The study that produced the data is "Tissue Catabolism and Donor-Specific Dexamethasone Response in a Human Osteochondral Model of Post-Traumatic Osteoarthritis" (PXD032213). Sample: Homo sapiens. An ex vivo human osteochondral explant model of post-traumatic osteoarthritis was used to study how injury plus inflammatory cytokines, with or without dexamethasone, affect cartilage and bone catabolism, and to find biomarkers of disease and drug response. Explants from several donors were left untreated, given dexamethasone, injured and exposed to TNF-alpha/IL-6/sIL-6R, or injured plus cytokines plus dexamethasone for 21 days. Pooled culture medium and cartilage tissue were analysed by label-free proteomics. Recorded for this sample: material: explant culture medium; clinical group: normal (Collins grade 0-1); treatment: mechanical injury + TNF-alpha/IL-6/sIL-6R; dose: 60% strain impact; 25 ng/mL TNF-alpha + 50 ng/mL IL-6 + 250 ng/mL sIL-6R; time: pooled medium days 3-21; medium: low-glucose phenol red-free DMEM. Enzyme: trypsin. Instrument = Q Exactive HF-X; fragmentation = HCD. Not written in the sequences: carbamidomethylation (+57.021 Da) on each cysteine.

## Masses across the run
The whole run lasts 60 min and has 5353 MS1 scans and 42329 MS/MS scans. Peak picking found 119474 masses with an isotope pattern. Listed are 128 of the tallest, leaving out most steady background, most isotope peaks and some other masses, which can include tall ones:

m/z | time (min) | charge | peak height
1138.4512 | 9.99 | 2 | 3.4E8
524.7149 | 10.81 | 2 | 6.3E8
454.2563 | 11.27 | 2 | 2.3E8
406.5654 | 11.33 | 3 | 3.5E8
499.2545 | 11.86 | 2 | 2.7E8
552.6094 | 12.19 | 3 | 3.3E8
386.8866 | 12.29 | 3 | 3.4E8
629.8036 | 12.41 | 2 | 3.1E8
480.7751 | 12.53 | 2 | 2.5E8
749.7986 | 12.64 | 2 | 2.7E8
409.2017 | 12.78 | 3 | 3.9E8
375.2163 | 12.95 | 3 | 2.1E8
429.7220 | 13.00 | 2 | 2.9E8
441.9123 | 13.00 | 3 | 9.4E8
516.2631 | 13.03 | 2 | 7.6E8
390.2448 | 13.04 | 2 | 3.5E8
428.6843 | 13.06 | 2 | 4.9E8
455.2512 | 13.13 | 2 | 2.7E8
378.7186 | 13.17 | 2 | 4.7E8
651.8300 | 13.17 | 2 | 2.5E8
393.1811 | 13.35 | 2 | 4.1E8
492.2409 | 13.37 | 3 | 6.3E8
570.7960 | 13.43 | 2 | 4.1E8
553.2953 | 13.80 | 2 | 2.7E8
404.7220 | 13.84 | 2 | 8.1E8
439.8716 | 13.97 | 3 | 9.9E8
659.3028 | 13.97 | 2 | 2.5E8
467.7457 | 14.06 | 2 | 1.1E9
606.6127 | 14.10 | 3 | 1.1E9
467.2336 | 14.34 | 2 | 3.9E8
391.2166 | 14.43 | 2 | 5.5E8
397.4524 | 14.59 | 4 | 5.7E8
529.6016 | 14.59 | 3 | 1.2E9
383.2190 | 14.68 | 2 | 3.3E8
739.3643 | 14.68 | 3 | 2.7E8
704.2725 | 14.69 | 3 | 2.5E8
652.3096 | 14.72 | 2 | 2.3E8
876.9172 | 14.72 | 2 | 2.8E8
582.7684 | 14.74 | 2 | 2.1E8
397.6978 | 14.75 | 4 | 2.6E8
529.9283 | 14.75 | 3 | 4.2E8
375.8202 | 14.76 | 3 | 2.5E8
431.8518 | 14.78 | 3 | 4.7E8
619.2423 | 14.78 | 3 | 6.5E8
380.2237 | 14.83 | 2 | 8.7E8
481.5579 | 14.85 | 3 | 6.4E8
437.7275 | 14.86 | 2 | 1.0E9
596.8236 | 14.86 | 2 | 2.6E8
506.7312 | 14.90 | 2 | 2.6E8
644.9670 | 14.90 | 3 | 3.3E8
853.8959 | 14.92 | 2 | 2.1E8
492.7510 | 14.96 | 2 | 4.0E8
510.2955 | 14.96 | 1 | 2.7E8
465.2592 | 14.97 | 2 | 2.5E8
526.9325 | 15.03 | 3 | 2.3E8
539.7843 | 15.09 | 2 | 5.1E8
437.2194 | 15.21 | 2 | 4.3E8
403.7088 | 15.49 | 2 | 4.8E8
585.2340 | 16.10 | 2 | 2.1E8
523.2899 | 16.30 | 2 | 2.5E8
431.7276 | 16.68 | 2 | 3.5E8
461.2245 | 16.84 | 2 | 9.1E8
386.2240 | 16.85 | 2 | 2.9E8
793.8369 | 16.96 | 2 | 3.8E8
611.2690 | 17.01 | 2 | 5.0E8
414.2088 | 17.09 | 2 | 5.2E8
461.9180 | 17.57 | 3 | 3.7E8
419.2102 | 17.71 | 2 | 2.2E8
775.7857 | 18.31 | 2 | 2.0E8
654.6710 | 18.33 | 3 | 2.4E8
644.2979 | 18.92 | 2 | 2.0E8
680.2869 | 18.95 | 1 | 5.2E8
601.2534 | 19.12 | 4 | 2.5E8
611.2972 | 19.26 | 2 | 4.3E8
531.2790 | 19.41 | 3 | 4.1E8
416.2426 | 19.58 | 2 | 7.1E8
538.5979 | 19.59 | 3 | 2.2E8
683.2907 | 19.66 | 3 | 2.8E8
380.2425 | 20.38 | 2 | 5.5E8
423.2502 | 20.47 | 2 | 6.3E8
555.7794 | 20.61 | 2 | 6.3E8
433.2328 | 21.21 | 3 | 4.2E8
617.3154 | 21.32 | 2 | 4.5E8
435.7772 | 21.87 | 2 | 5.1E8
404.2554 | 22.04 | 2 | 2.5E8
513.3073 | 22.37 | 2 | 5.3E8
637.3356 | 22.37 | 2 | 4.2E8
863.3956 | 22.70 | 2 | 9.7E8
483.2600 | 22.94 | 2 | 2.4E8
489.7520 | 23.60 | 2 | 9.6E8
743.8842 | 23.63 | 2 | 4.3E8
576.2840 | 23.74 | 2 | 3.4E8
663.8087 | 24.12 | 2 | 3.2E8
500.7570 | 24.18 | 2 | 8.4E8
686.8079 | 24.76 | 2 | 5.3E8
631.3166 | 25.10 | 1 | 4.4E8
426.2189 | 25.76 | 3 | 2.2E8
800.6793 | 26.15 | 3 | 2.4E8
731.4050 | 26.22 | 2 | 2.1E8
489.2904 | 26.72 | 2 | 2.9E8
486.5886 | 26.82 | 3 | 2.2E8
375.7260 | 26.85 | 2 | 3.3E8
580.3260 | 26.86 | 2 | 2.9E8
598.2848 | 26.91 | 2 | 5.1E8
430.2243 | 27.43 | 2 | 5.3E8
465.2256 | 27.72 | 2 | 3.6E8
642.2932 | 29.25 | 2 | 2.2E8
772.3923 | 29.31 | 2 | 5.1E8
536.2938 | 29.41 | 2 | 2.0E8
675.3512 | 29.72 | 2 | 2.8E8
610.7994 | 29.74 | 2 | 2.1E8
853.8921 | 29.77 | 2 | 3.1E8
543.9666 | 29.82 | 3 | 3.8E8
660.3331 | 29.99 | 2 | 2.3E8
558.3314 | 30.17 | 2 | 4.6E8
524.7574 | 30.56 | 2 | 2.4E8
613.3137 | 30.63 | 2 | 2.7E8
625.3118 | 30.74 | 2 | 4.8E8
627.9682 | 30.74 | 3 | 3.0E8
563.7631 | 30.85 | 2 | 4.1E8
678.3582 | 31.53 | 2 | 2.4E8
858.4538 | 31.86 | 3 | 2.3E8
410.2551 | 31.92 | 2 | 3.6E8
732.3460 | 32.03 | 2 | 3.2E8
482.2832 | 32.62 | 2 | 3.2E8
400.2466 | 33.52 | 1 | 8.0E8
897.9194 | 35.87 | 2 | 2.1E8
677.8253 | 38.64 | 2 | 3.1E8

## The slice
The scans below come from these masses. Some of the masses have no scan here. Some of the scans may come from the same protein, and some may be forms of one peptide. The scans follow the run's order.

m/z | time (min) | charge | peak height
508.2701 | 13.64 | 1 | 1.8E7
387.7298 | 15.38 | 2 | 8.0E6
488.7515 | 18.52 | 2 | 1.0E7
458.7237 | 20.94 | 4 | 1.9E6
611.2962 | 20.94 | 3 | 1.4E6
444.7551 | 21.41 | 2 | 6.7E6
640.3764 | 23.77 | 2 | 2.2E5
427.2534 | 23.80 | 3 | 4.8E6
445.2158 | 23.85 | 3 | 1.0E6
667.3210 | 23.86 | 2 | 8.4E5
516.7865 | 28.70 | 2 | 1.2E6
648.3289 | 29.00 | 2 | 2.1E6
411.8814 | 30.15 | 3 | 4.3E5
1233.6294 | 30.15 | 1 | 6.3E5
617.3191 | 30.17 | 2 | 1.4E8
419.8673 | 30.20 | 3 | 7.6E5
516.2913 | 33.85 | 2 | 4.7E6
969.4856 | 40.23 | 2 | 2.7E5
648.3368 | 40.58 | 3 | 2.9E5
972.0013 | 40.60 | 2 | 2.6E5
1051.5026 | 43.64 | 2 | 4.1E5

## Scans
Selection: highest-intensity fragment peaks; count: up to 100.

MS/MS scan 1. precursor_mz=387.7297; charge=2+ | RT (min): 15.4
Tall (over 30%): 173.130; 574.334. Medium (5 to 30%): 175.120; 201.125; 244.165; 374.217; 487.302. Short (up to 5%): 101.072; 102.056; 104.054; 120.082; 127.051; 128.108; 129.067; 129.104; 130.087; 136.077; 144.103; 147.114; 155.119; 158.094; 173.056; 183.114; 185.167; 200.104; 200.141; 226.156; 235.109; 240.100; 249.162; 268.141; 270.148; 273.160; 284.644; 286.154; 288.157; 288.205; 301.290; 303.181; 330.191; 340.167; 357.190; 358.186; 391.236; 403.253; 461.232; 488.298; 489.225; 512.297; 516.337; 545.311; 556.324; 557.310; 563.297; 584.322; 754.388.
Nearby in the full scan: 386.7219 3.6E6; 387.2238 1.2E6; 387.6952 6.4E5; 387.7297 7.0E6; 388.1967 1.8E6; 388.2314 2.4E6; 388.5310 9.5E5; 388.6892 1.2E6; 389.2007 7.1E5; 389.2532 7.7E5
Peptide matches:
1. SLSLAQR 0.99
Protein: Metalloproteinase inhibitor 1 (TIMP1, P01033)
Fragment annotation: 173.13 -> a2; 574.33 -> y5; 201.13 -> b2; 374.22 -> y3; 175.12 -> y1; 487.30 -> y4; 270.15 -> b3-H2O; 303.18 -> y2; 357.19 -> y3-NH3; 286.15 -> y2-NH3; 288.16 -> b3; 557.31 -> y5-NH3; 556.32 -> y5-H2O; 200.10 -> AQ internal; 101.07 -> imm. Q; 183.11 -> b2-H2O; 158.09 -> y1-NH3

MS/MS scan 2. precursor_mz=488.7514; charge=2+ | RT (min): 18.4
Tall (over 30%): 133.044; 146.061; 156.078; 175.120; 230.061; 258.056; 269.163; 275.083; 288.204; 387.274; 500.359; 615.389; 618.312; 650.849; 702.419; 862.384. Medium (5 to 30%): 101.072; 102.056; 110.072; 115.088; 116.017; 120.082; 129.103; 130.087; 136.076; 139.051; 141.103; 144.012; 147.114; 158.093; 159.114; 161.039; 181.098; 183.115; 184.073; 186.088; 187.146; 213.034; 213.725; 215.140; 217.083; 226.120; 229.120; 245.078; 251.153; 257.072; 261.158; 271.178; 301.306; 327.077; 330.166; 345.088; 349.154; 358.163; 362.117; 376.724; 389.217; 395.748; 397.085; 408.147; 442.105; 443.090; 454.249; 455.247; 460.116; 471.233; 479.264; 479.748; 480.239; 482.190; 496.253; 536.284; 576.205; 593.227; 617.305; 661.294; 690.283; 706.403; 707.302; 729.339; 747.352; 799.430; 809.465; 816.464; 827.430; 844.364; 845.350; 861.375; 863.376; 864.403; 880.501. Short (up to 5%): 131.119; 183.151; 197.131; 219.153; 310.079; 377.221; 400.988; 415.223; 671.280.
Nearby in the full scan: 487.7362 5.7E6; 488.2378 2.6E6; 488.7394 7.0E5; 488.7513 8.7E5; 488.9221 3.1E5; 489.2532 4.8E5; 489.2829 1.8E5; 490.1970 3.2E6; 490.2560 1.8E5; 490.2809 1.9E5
Peptide matches:
1. CNSDLVIR 0.95
Protein: Metalloproteinase inhibitor 1 (TIMP1, P01033) (or a close relative)
Fragment annotation: 702.42 -> y6; 175.12 -> y1; 133.04 -> a1; 500.36 -> y4; 387.27 -> y3; 288.20 -> y2; 615.39 -> y5; 275.08 -> b2; 258.06 -> b2-NH3; 816.46 -> y7; 479.75 -> p-H2O 2+; 480.24 -> p-NH3 2+; 271.18 -> y2-NH3; 799.43 -> y7-NH3; 460.12 -> b4-NH3; 345.09 -> b3-NH3; 362.12 -> b3; 158.09 -> y1-NH3; 257.07 -> b2-H2O; 415.22 -> SDLV internal

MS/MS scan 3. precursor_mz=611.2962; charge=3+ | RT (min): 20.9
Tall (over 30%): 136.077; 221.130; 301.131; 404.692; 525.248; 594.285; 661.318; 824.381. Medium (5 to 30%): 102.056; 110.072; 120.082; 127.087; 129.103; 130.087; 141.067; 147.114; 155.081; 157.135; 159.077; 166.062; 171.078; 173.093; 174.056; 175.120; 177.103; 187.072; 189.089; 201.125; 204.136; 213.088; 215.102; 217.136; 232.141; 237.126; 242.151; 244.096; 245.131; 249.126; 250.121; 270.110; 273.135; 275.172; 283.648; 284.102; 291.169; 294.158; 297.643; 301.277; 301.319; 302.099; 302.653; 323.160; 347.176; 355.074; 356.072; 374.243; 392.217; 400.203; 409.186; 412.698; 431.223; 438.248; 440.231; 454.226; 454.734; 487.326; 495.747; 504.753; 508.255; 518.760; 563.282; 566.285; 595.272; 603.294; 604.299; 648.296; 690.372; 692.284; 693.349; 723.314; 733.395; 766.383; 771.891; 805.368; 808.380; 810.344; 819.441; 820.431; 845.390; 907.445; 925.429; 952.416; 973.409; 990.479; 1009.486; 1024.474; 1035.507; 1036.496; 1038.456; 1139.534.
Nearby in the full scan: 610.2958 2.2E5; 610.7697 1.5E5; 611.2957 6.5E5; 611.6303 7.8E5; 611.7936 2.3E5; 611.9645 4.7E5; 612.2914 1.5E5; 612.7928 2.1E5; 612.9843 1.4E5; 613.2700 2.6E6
Peptide matches:
1. YHVGHVDVTYGPDTSGK 0.99
Protein: Leukemia inhibitory factor (LIF, P15018)
Fragment annotation: 404.69 -> b7 2+; 136.08 -> imm. Y; 661.32 -> y7; 824.38 -> y8; 301.13 -> b2; 594.29 -> b5; 604.30 -> y6; 925.43 -> y9; 201.13 -> VT internal; 129.10 -> y1-H2O; 392.22 -> y4; 147.11 -> y1; 454.23 -> b8 2+; 110.07 -> imm. H; 409.19 -> GHVD internal; 495.75 -> b9-H2O 2+; 297.64 -> b5 2+; 291.17 -> y3; 907.45 -> b8; 294.16 -> HVG internal; 302.65 -> y6 2+; 504.75 -> b9 2+; 347.18 -> b6 2+; 273.14 -> a2; 808.38 -> b7; 204.14 -> y2; 990.48 -> b9-H2O; 1139.53 -> y11; 127.09 -> GP-CO internal; 693.35 -> b6; 130.09 -> y1-NH3; 171.08 -> TS-H2O internal; 189.09 -> TS internal; 566.29 -> a5; 155.08 -> GP internal; 270.11 -> GPD internal; 213.09 -> PD internal; 400.20 -> b3; 766.38 -> y15 2+; 412.70 -> y8 2+; 215.10 -> VD internal

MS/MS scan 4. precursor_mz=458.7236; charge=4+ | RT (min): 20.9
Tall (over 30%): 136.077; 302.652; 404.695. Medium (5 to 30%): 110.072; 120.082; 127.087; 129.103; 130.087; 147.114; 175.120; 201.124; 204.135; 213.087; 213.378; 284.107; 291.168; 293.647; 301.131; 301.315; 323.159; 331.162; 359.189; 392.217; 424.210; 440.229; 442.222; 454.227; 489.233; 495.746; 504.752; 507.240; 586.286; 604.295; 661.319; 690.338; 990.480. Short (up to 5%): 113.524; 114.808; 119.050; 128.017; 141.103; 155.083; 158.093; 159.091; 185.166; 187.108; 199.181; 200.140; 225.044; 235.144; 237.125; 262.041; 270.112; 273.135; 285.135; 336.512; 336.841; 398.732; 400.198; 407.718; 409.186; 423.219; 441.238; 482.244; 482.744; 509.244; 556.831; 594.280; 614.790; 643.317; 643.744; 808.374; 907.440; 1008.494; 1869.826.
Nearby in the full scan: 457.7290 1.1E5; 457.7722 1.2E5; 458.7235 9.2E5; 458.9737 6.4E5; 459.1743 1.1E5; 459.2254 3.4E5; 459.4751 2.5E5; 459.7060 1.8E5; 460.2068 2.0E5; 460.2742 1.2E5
The same neutral mass as scan 3, in a different charge state and at about the same time. The peaks in common include that scan's b9 2+, y1, y2, y3, y4, y6, y6 2+ and y7.
Peptide matches:
1. YHVGHVDVTYGPDTSGK 0.99
Protein: Leukemia inhibitory factor (LIF, P15018)
Fragment annotation: 136.08 -> imm. Y; 404.70 -> b7 2+; 302.65 -> y6 2+; 495.75 -> b9-H2O 2+; 507.24 -> y5; 454.23 -> b8 2+; 301.13 -> b2; 392.22 -> y4; 604.30 -> y6; 504.75 -> b9 2+; 129.10 -> y1-H2O; 291.17 -> y3; 204.14 -> y2; 147.11 -> y1; 110.07 -> imm. H; 127.09 -> GP-CO internal; 661.32 -> y7; 201.12 -> VT internal; 489.23 -> y5-H2O; 293.65 -> y6-H2O 2+; 213.09 -> PD internal; 586.29 -> b10 2+; 130.09 -> y1-NH3; 990.48 -> b9-H2O; 331.16 -> y7 2+; 273.14 -> a2; 400.20 -> b3; 808.37 -> b7; 907.44 -> b8; 155.08 -> GP internal; 643.32 -> y7-H2O; 614.79 -> b11 2+; 594.28 -> b5; 187.11 -> y2-NH3; 270.11 -> GPD internal; 409.19 -> GHVD internal; 336.84 -> b9 3+; 1008.49 -> b9

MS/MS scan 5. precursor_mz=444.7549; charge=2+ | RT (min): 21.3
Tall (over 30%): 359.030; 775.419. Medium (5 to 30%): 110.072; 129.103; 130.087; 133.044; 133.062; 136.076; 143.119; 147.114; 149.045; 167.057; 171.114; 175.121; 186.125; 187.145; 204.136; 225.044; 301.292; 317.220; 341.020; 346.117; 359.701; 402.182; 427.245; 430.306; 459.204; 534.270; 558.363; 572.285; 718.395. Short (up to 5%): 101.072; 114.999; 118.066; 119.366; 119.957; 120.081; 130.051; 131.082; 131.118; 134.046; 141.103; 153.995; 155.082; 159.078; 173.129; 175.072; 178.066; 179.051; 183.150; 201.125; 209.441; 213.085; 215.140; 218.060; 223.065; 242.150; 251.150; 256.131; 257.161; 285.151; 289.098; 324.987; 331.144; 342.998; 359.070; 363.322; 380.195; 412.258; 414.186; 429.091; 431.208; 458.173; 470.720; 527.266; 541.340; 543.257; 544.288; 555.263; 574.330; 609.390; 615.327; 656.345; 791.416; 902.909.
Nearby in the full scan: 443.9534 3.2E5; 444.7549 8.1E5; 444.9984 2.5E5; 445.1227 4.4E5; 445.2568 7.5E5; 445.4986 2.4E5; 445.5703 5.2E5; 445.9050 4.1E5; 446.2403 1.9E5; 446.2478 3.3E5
Peptide matches:
1. LGCQLLGK 0.99
Protein: Leukemia inhibitory factor (LIF, P15018)
Fragment annotation: 775.42 -> y7; 204.14 -> y2; 129.10 -> y1-H2O; 317.22 -> y3; 718.40 -> y6; 459.20 -> b4; 171.11 -> b2; 147.11 -> y1; 133.04 -> imm. C(cam); 143.12 -> a2; 430.31 -> y4; 346.12 -> GCQ internal; 130.09 -> y1-NH3; 359.70 -> y6 2+; 186.13 -> y2-H2O; 402.18 -> CQL internal; 558.36 -> y5; 572.29 -> b5; 101.07 -> imm. Q; 331.14 -> b3; 541.34 -> y5-NH3; 431.21 -> a4; 555.26 -> b5-NH3; 412.26 -> QLLG internal; 134.05 -> imm. C(cam) isotope

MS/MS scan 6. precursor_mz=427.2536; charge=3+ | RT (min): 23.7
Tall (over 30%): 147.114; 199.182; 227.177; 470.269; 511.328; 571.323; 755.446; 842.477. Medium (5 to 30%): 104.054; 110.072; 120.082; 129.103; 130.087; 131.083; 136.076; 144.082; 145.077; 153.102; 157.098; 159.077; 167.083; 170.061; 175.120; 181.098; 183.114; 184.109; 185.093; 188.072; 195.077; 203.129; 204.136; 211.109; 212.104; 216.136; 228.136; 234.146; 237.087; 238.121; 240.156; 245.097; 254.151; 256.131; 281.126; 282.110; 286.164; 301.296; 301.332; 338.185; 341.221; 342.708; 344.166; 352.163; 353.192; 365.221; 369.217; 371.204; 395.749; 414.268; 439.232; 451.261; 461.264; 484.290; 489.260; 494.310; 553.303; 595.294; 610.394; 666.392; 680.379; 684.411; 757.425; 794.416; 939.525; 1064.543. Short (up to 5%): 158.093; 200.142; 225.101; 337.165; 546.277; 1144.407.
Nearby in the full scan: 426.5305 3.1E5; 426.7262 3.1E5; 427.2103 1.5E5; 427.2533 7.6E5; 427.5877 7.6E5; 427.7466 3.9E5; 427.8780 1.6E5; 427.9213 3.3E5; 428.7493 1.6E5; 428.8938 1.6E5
Peptide matches:
1. ILNPSALSLHSK 0.99
Protein: Leukemia inhibitory factor (LIF, P15018)
Fragment annotation: 199.18 -> a2; 470.27 -> y9 2+; 571.32 -> y5; 842.48 -> y8; 227.18 -> b2; 755.45 -> y7; 147.11 -> y1; 371.20 -> y3; 129.10 -> y1-H2O; 110.07 -> imm. H; 684.41 -> y6; 228.14 -> LN internal; 130.09 -> y1-NH3; 185.09 -> PS internal; 234.15 -> y2; 939.53 -> y9; 341.22 -> b3; 157.10 -> PS-CO internal; 461.26 -> y9-H2O 2+; 212.10 -> NP internal; 484.29 -> y4; 256.13 -> PSA internal; 338.19 -> SLH internal; 353.19 -> y3-H2O; 238.12 -> PSA-H2O internal; 369.22 -> y7-H2O 2+; 184.11 -> NP-CO internal; 167.08 -> PS-H2O internal; 216.14 -> y2-H2O; 131.08 -> SA-CO internal; 286.16 -> y5 2+; 159.08 -> SA internal; 666.39 -> y6-H2O; 342.71 -> y6 2+; 225.10 -> HS internal; 200.14 -> LN-CO internal

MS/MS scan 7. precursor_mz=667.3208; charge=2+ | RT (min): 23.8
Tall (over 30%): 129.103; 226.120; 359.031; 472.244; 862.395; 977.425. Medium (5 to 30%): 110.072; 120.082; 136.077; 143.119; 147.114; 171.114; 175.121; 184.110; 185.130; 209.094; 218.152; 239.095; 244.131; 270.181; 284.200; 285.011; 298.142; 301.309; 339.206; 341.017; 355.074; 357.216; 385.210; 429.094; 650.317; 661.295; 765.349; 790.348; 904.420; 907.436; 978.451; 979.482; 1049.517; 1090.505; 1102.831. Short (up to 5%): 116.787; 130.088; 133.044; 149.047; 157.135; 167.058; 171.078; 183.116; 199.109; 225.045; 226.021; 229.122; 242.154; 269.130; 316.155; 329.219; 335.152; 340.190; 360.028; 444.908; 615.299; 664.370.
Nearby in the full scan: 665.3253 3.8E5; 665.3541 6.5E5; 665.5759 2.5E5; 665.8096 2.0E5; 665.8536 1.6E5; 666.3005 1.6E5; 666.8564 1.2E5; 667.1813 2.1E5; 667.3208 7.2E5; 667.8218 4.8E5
Peptide matches:
1. DKLDPDMALCR 0.99
Protein: Procollagen-lysine,2-oxoglutarate 5-dioxygenase 2 (PLOD2, O00469)
Fragment annotation: 862.40 -> y7; 226.12 -> b2-H2O; 977.43 -> y8; 472.24 -> b4; 244.13 -> b2; 357.22 -> b3; 1090.51 -> y9; 650.32 -> y5; 339.21 -> b3-H2O; 175.12 -> y1; 185.13 -> AL internal; 765.35 -> y6; 340.19 -> b3-NH3; 329.22 -> a3; 335.15 -> y2; 229.12 -> LD internal; 133.04 -> imm. C(cam); 157.14 -> AL-CO internal

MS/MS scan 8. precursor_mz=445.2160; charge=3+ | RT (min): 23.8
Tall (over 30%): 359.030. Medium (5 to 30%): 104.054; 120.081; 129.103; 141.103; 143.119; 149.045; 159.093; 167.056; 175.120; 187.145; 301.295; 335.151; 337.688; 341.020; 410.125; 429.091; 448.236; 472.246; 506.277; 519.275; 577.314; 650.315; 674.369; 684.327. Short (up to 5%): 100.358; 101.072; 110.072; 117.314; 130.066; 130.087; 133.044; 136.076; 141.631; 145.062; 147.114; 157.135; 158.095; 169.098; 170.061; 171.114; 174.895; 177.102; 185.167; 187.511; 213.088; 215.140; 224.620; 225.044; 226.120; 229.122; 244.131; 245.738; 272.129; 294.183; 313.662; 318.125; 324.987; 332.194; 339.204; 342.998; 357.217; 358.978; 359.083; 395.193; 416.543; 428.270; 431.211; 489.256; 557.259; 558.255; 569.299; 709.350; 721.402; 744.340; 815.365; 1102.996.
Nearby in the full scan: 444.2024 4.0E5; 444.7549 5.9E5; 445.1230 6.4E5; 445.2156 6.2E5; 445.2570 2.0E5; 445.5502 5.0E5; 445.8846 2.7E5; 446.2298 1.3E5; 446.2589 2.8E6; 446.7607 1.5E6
Same neutral mass as scan 7, at another charge and at about the same time. The peaks in common include that scan's b2, b3, b4, y1, y2 and y5.
Peptide matches:
1. DKLDPDMALCR 0.99
Protein: Procollagen-lysine,2-oxoglutarate 5-dioxygenase 2 (PLOD2, O00469)
Fragment annotation: 519.28 -> y4; 448.24 -> y3; 104.05 -> imm. M; 472.25 -> b4; 684.33 -> b6; 175.12 -> y1; 335.15 -> y2; 650.32 -> y5; 318.13 -> y2-NH3; 226.12 -> b2-H2O; 815.37 -> b7; 339.20 -> b3-H2O; 569.30 -> b5; 224.62 -> y3 2+; 244.13 -> b2; 357.22 -> b3; 133.04 -> imm. C(cam); 431.21 -> y3-NH3; 158.10 -> y1-NH3

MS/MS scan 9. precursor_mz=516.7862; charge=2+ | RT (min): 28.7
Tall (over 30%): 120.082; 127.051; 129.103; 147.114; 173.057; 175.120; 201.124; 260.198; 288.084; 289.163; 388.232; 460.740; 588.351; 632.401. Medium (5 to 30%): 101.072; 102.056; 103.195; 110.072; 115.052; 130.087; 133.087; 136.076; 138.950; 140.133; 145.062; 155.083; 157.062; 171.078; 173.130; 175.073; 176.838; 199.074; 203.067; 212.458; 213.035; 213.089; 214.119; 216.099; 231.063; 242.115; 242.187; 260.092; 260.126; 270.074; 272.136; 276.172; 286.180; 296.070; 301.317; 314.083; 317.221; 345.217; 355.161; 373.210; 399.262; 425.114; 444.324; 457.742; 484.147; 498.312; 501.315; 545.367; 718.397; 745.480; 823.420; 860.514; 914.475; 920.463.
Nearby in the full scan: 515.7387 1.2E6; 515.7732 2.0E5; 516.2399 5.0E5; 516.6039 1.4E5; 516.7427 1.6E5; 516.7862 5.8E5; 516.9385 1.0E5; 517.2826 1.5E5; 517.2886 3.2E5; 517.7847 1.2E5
Peptide matches:
1. GDDLSTAILK 0.99
Protein: Transitional endoplasmic reticulum ATPase (VCP, P55072)
Fragment annotation: 632.40 -> y6; 129.10 -> y1-H2O; 288.08 -> b3; 173.06 -> b2; 147.11 -> y1; 260.20 -> y2; 145.06 -> a2; 545.37 -> y5; 373.21 -> LSTA internal; 860.51 -> y8; 745.48 -> y7; 130.09 -> y1-NH3; 260.13 -> STA internal; 242.12 -> STA-H2O internal; 270.07 -> b3-H2O; 399.26 -> TAIL internal; 242.19 -> y2-H2O; 444.32 -> y4; 286.18 -> TAI internal; 260.09 -> a3

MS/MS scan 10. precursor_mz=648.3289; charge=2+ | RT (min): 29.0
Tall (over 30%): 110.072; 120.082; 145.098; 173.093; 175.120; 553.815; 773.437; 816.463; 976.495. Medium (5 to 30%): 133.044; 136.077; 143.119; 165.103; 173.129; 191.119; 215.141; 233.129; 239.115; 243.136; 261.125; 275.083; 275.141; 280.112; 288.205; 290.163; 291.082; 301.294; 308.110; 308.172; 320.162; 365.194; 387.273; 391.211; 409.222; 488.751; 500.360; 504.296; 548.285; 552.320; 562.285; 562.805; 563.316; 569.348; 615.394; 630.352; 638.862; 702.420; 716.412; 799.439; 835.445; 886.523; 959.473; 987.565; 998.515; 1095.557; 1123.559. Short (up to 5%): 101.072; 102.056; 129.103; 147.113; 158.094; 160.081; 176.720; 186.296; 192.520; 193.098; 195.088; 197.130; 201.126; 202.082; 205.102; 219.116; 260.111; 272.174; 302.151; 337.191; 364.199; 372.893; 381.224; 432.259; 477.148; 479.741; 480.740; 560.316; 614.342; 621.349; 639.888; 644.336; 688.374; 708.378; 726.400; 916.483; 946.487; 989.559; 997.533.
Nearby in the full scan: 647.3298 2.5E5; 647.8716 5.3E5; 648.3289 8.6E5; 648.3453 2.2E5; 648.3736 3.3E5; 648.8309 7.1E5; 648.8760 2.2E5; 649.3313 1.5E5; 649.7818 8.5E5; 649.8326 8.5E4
Against scan 2, this peptide measures about 319.15 Da heavier. Shared peaks include scan 2's y1, y2, y3, y4, y6 and y7.
Peptide matches:
1. TAFCNSDLVIR 0.99
Protein: Metalloproteinase inhibitor 1 (TIMP1, P01033)
Fragment annotation: 120.08 -> imm. F; 816.46 -> y7; 976.50 -> y8; 173.09 -> b2; 145.10 -> a2; 175.12 -> y1; 1123.56 -> y9; 702.42 -> y6; 500.36 -> y4; 288.21 -> y2; 308.11 -> FC internal; 387.27 -> y3; 133.04 -> imm. C(cam); 488.75 -> y8 2+; 562.29 -> y9 2+; 320.16 -> b3; 191.12 -> AF-CO internal; 280.11 -> FC-CO internal; 799.44 -> y7-NH3; 959.47 -> y8-NH3; 275.08 -> CN internal; 302.15 -> b3-H2O; 479.74 -> y8-H2O 2+; 158.09 -> y1-NH3; 219.12 -> AF internal; 202.08 -> NS internal

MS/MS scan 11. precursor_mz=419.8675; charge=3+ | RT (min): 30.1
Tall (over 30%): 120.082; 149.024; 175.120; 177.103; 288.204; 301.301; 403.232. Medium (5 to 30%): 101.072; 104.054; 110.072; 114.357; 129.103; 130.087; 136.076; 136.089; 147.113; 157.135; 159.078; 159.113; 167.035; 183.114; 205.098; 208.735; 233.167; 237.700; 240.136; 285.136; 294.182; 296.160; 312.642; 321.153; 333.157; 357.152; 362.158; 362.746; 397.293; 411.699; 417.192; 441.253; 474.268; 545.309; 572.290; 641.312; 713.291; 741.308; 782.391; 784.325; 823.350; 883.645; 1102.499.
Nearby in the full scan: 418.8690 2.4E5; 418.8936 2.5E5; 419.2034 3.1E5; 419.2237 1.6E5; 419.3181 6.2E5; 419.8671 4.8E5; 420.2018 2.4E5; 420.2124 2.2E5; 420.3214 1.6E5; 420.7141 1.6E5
Peptide matches:
1. GFQALGDAADIR, carrying an aluminium ion in place of three protons (+23.958 Da) at an undetermined site 0.90
Protein: Metalloproteinase inhibitor 1 (TIMP1, P01033)
Fragment annotation: 288.20 -> y2; 120.08 -> imm. F; 177.10 -> a2; 175.12 -> y1; 403.23 -> y3; 713.29 -> b7; 474.27 -> y4; 333.16 -> b3; 101.07 -> imm. Q; 545.31 -> y5; 205.10 -> b2; 362.16 -> y7-H2O 2+; 741.31 -> y7; 784.33 -> b8

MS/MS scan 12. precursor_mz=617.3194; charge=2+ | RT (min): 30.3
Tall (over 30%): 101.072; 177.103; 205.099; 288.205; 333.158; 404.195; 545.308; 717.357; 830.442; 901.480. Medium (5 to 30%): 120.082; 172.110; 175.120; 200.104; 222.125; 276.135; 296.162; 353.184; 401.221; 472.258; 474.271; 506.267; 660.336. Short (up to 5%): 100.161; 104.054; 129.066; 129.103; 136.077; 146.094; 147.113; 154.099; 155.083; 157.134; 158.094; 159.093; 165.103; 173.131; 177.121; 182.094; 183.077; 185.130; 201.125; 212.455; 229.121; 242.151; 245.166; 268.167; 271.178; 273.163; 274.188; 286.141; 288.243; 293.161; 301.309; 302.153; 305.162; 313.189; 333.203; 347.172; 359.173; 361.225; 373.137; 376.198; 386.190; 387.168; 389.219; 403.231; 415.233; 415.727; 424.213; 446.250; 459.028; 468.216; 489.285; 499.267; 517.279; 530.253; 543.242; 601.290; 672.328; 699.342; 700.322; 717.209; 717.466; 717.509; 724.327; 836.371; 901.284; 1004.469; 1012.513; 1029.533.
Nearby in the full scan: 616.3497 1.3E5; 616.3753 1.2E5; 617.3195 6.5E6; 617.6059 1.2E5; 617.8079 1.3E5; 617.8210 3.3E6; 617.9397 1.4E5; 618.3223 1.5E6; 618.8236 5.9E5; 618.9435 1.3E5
Against scan 11, the neutral mass is about 23.96 Da lighter. Shared peaks include scan 11's b2, b3, y1, y2, y3, y4 and y5. Moved by the same mass: scan 11's y7 to 717.36.
Peptide matches:
1. GFQALGDAADIR 0.99
Protein: Metalloproteinase inhibitor 1 (TIMP1, P01033)
Fragment annotation: 288.21 -> y2; 717.36 -> y7; 101.07 -> imm. Q; 333.16 -> b3; 830.44 -> y8; 177.10 -> a2; 901.48 -> y9; 404.20 -> b4; 545.31 -> y5; 205.10 -> b2; 120.08 -> imm. F; 175.12 -> y1; 506.27 -> y10-H2O 2+; 200.10 -> QA internal; 660.34 -> y6; 276.14 -> FQ internal; 172.11 -> QA-CO internal; 474.27 -> y4; 1012.51 -> y10-NH3; 403.23 -> y3; 305.16 -> a3; 517.28 -> b5; 376.20 -> a4; 1029.53 -> y10; 271.18 -> y2-NH3; 313.19 -> QAL internal; 387.17 -> b4-NH3; 489.29 -> a5; 286.14 -> LGD internal; 201.13 -> DI-CO internal; 347.17 -> FQA internal; 157.13 -> AL-CO internal; 229.12 -> DI internal; 185.13 -> AL internal; 242.15 -> ALG internal; 415.73 -> y8 2+; 158.09 -> y1-NH3; 699.34 -> y7-H2O; 499.27 -> b5-H2O; 373.14 -> DAAD internal

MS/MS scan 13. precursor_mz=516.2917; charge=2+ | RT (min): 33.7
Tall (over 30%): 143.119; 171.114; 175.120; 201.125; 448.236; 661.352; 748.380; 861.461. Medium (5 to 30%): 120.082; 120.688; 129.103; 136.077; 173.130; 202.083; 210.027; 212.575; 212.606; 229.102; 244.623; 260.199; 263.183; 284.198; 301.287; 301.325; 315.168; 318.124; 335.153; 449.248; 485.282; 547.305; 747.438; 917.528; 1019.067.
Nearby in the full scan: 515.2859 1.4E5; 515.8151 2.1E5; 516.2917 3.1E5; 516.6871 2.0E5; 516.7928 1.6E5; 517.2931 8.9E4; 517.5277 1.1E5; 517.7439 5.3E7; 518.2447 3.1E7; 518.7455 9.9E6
Peptide matches:
1. GLLSNVLCR 0.99
Protein: Leukemia inhibitory factor (LIF, P15018)
Fragment annotation: 748.38 -> y6; 143.12 -> a2; 171.11 -> b2; 661.35 -> y5; 448.24 -> y3; 861.46 -> y7; 175.12 -> y1; 201.13 -> LS internal; 547.31 -> y4; 284.20 -> b3; 335.15 -> y2; 173.13 -> LS-CO internal; 318.12 -> y2-NH3; 202.08 -> SN internal; 315.17 -> LSN internal; 485.28 -> b5

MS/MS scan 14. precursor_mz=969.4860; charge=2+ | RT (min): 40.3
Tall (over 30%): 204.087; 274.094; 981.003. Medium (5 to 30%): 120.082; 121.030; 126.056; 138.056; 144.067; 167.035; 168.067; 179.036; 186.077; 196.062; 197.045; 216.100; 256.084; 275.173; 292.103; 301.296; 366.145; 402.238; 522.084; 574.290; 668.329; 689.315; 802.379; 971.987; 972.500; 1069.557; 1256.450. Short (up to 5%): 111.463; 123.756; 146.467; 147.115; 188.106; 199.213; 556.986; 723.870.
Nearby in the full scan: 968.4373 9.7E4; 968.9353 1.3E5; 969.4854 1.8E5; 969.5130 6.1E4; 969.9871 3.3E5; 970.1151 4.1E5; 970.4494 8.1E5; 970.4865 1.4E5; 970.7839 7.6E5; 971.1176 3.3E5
Peptide matches:
1. NTFYETLPVAIN(deam)GN(deam)GPTK 0.90
Protein: Procollagen-lysine,2-oxoglutarate 5-dioxygenase 2 (PLOD2, O00469)
Fragment annotation: 1069.56 -> y11; 402.24 -> y4; 689.32 -> y7; 120.08 -> imm. F; 574.29 -> y6; 972.50 -> y10; 216.10 -> b2; 188.11 -> a2; 147.12 -> y1

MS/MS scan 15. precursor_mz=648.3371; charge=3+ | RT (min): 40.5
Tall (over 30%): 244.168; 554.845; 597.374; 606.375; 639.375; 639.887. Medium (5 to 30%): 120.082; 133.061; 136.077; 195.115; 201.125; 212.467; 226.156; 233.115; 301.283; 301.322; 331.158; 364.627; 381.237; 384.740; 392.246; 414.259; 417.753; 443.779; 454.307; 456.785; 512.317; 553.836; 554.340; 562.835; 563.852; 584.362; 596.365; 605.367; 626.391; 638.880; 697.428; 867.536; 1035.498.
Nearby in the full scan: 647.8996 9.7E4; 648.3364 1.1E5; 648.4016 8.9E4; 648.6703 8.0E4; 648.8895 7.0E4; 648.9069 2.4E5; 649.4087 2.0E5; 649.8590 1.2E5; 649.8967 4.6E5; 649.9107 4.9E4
Peptide matches:
1. GTDECAIESIAVAATPIPK 0.90
Protein: Dipeptidyl peptidase 1 (CTSC, P53634)
Fragment annotation: 244.17 -> y2; 697.43 -> y7; 626.39 -> y6; 867.54 -> y9; 454.31 -> y4; 226.16 -> y2-H2O

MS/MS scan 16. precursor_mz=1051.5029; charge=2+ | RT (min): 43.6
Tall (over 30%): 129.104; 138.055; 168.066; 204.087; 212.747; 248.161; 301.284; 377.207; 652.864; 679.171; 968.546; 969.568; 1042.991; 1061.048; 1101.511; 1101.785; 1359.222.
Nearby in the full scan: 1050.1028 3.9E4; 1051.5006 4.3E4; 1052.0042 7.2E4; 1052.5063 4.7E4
Peptide matches: unidentified

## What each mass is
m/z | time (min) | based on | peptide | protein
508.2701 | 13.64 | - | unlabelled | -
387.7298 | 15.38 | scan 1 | SLSLAQR | TIMP1
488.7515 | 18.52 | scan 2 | CNSDLVIR | TIMP1 (or a close relative)
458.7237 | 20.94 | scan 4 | YHVGHVDVTYGPDTSGK | LIF
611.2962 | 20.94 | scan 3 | YHVGHVDVTYGPDTSGK | LIF
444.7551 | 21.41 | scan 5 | LGCQLLGK | LIF
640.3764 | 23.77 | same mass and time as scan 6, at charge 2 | ILNPSALSLHSK | LIF
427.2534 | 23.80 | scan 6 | ILNPSALSLHSK | LIF
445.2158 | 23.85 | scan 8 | DKLDPDMALCR | PLOD2
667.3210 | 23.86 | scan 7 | DKLDPDMALCR | PLOD2
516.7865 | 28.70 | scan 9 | GDDLSTAILK | VCP
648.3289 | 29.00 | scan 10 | TAFCNSDLVIR | TIMP1
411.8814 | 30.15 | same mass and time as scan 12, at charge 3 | GFQALGDAADIR | TIMP1
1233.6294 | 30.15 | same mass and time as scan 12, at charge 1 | GFQALGDAADIR | TIMP1
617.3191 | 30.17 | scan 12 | GFQALGDAADIR | TIMP1
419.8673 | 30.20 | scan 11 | GFQALGDAADIR and an aluminium ion in place of three protons (+23.958 Da), position not fixed by the fragments | TIMP1
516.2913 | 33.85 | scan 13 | GLLSNVLCR | LIF
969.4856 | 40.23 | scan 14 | NTFYETLPVAIN(deam)GN(deam)GPTK | PLOD2
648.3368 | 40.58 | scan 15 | GTDECAIESIAVAATPIPK | CTSC
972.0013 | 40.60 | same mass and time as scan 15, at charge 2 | GTDECAIESIAVAATPIPK | CTSC
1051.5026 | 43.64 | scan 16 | unlabelled | -

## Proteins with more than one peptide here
- Scans 1, 2, 10, 11 and 12: 4 peptides of Metalloproteinase inhibitor 1 (TIMP1, P01033). These scans cover residues 33-43, 71-82 and 130-136 of its 207 residues. 1 of the peptides could also come from a close relative.
- Scans 3, 4, 5, 6 and 13: 4 peptides of Leukemia inhibitory factor (LIF, P15018). These scans cover residues 125-136, 146-154, 159-175 and 183-190 of its 202 residues.
- Scans 7, 8 and 14: 2 peptides of Procollagen-lysine,2-oxoglutarate 5-dioxygenase 2 (PLOD2, O00469). These scans cover residues 242-259 and 485-495 of its 737 residues.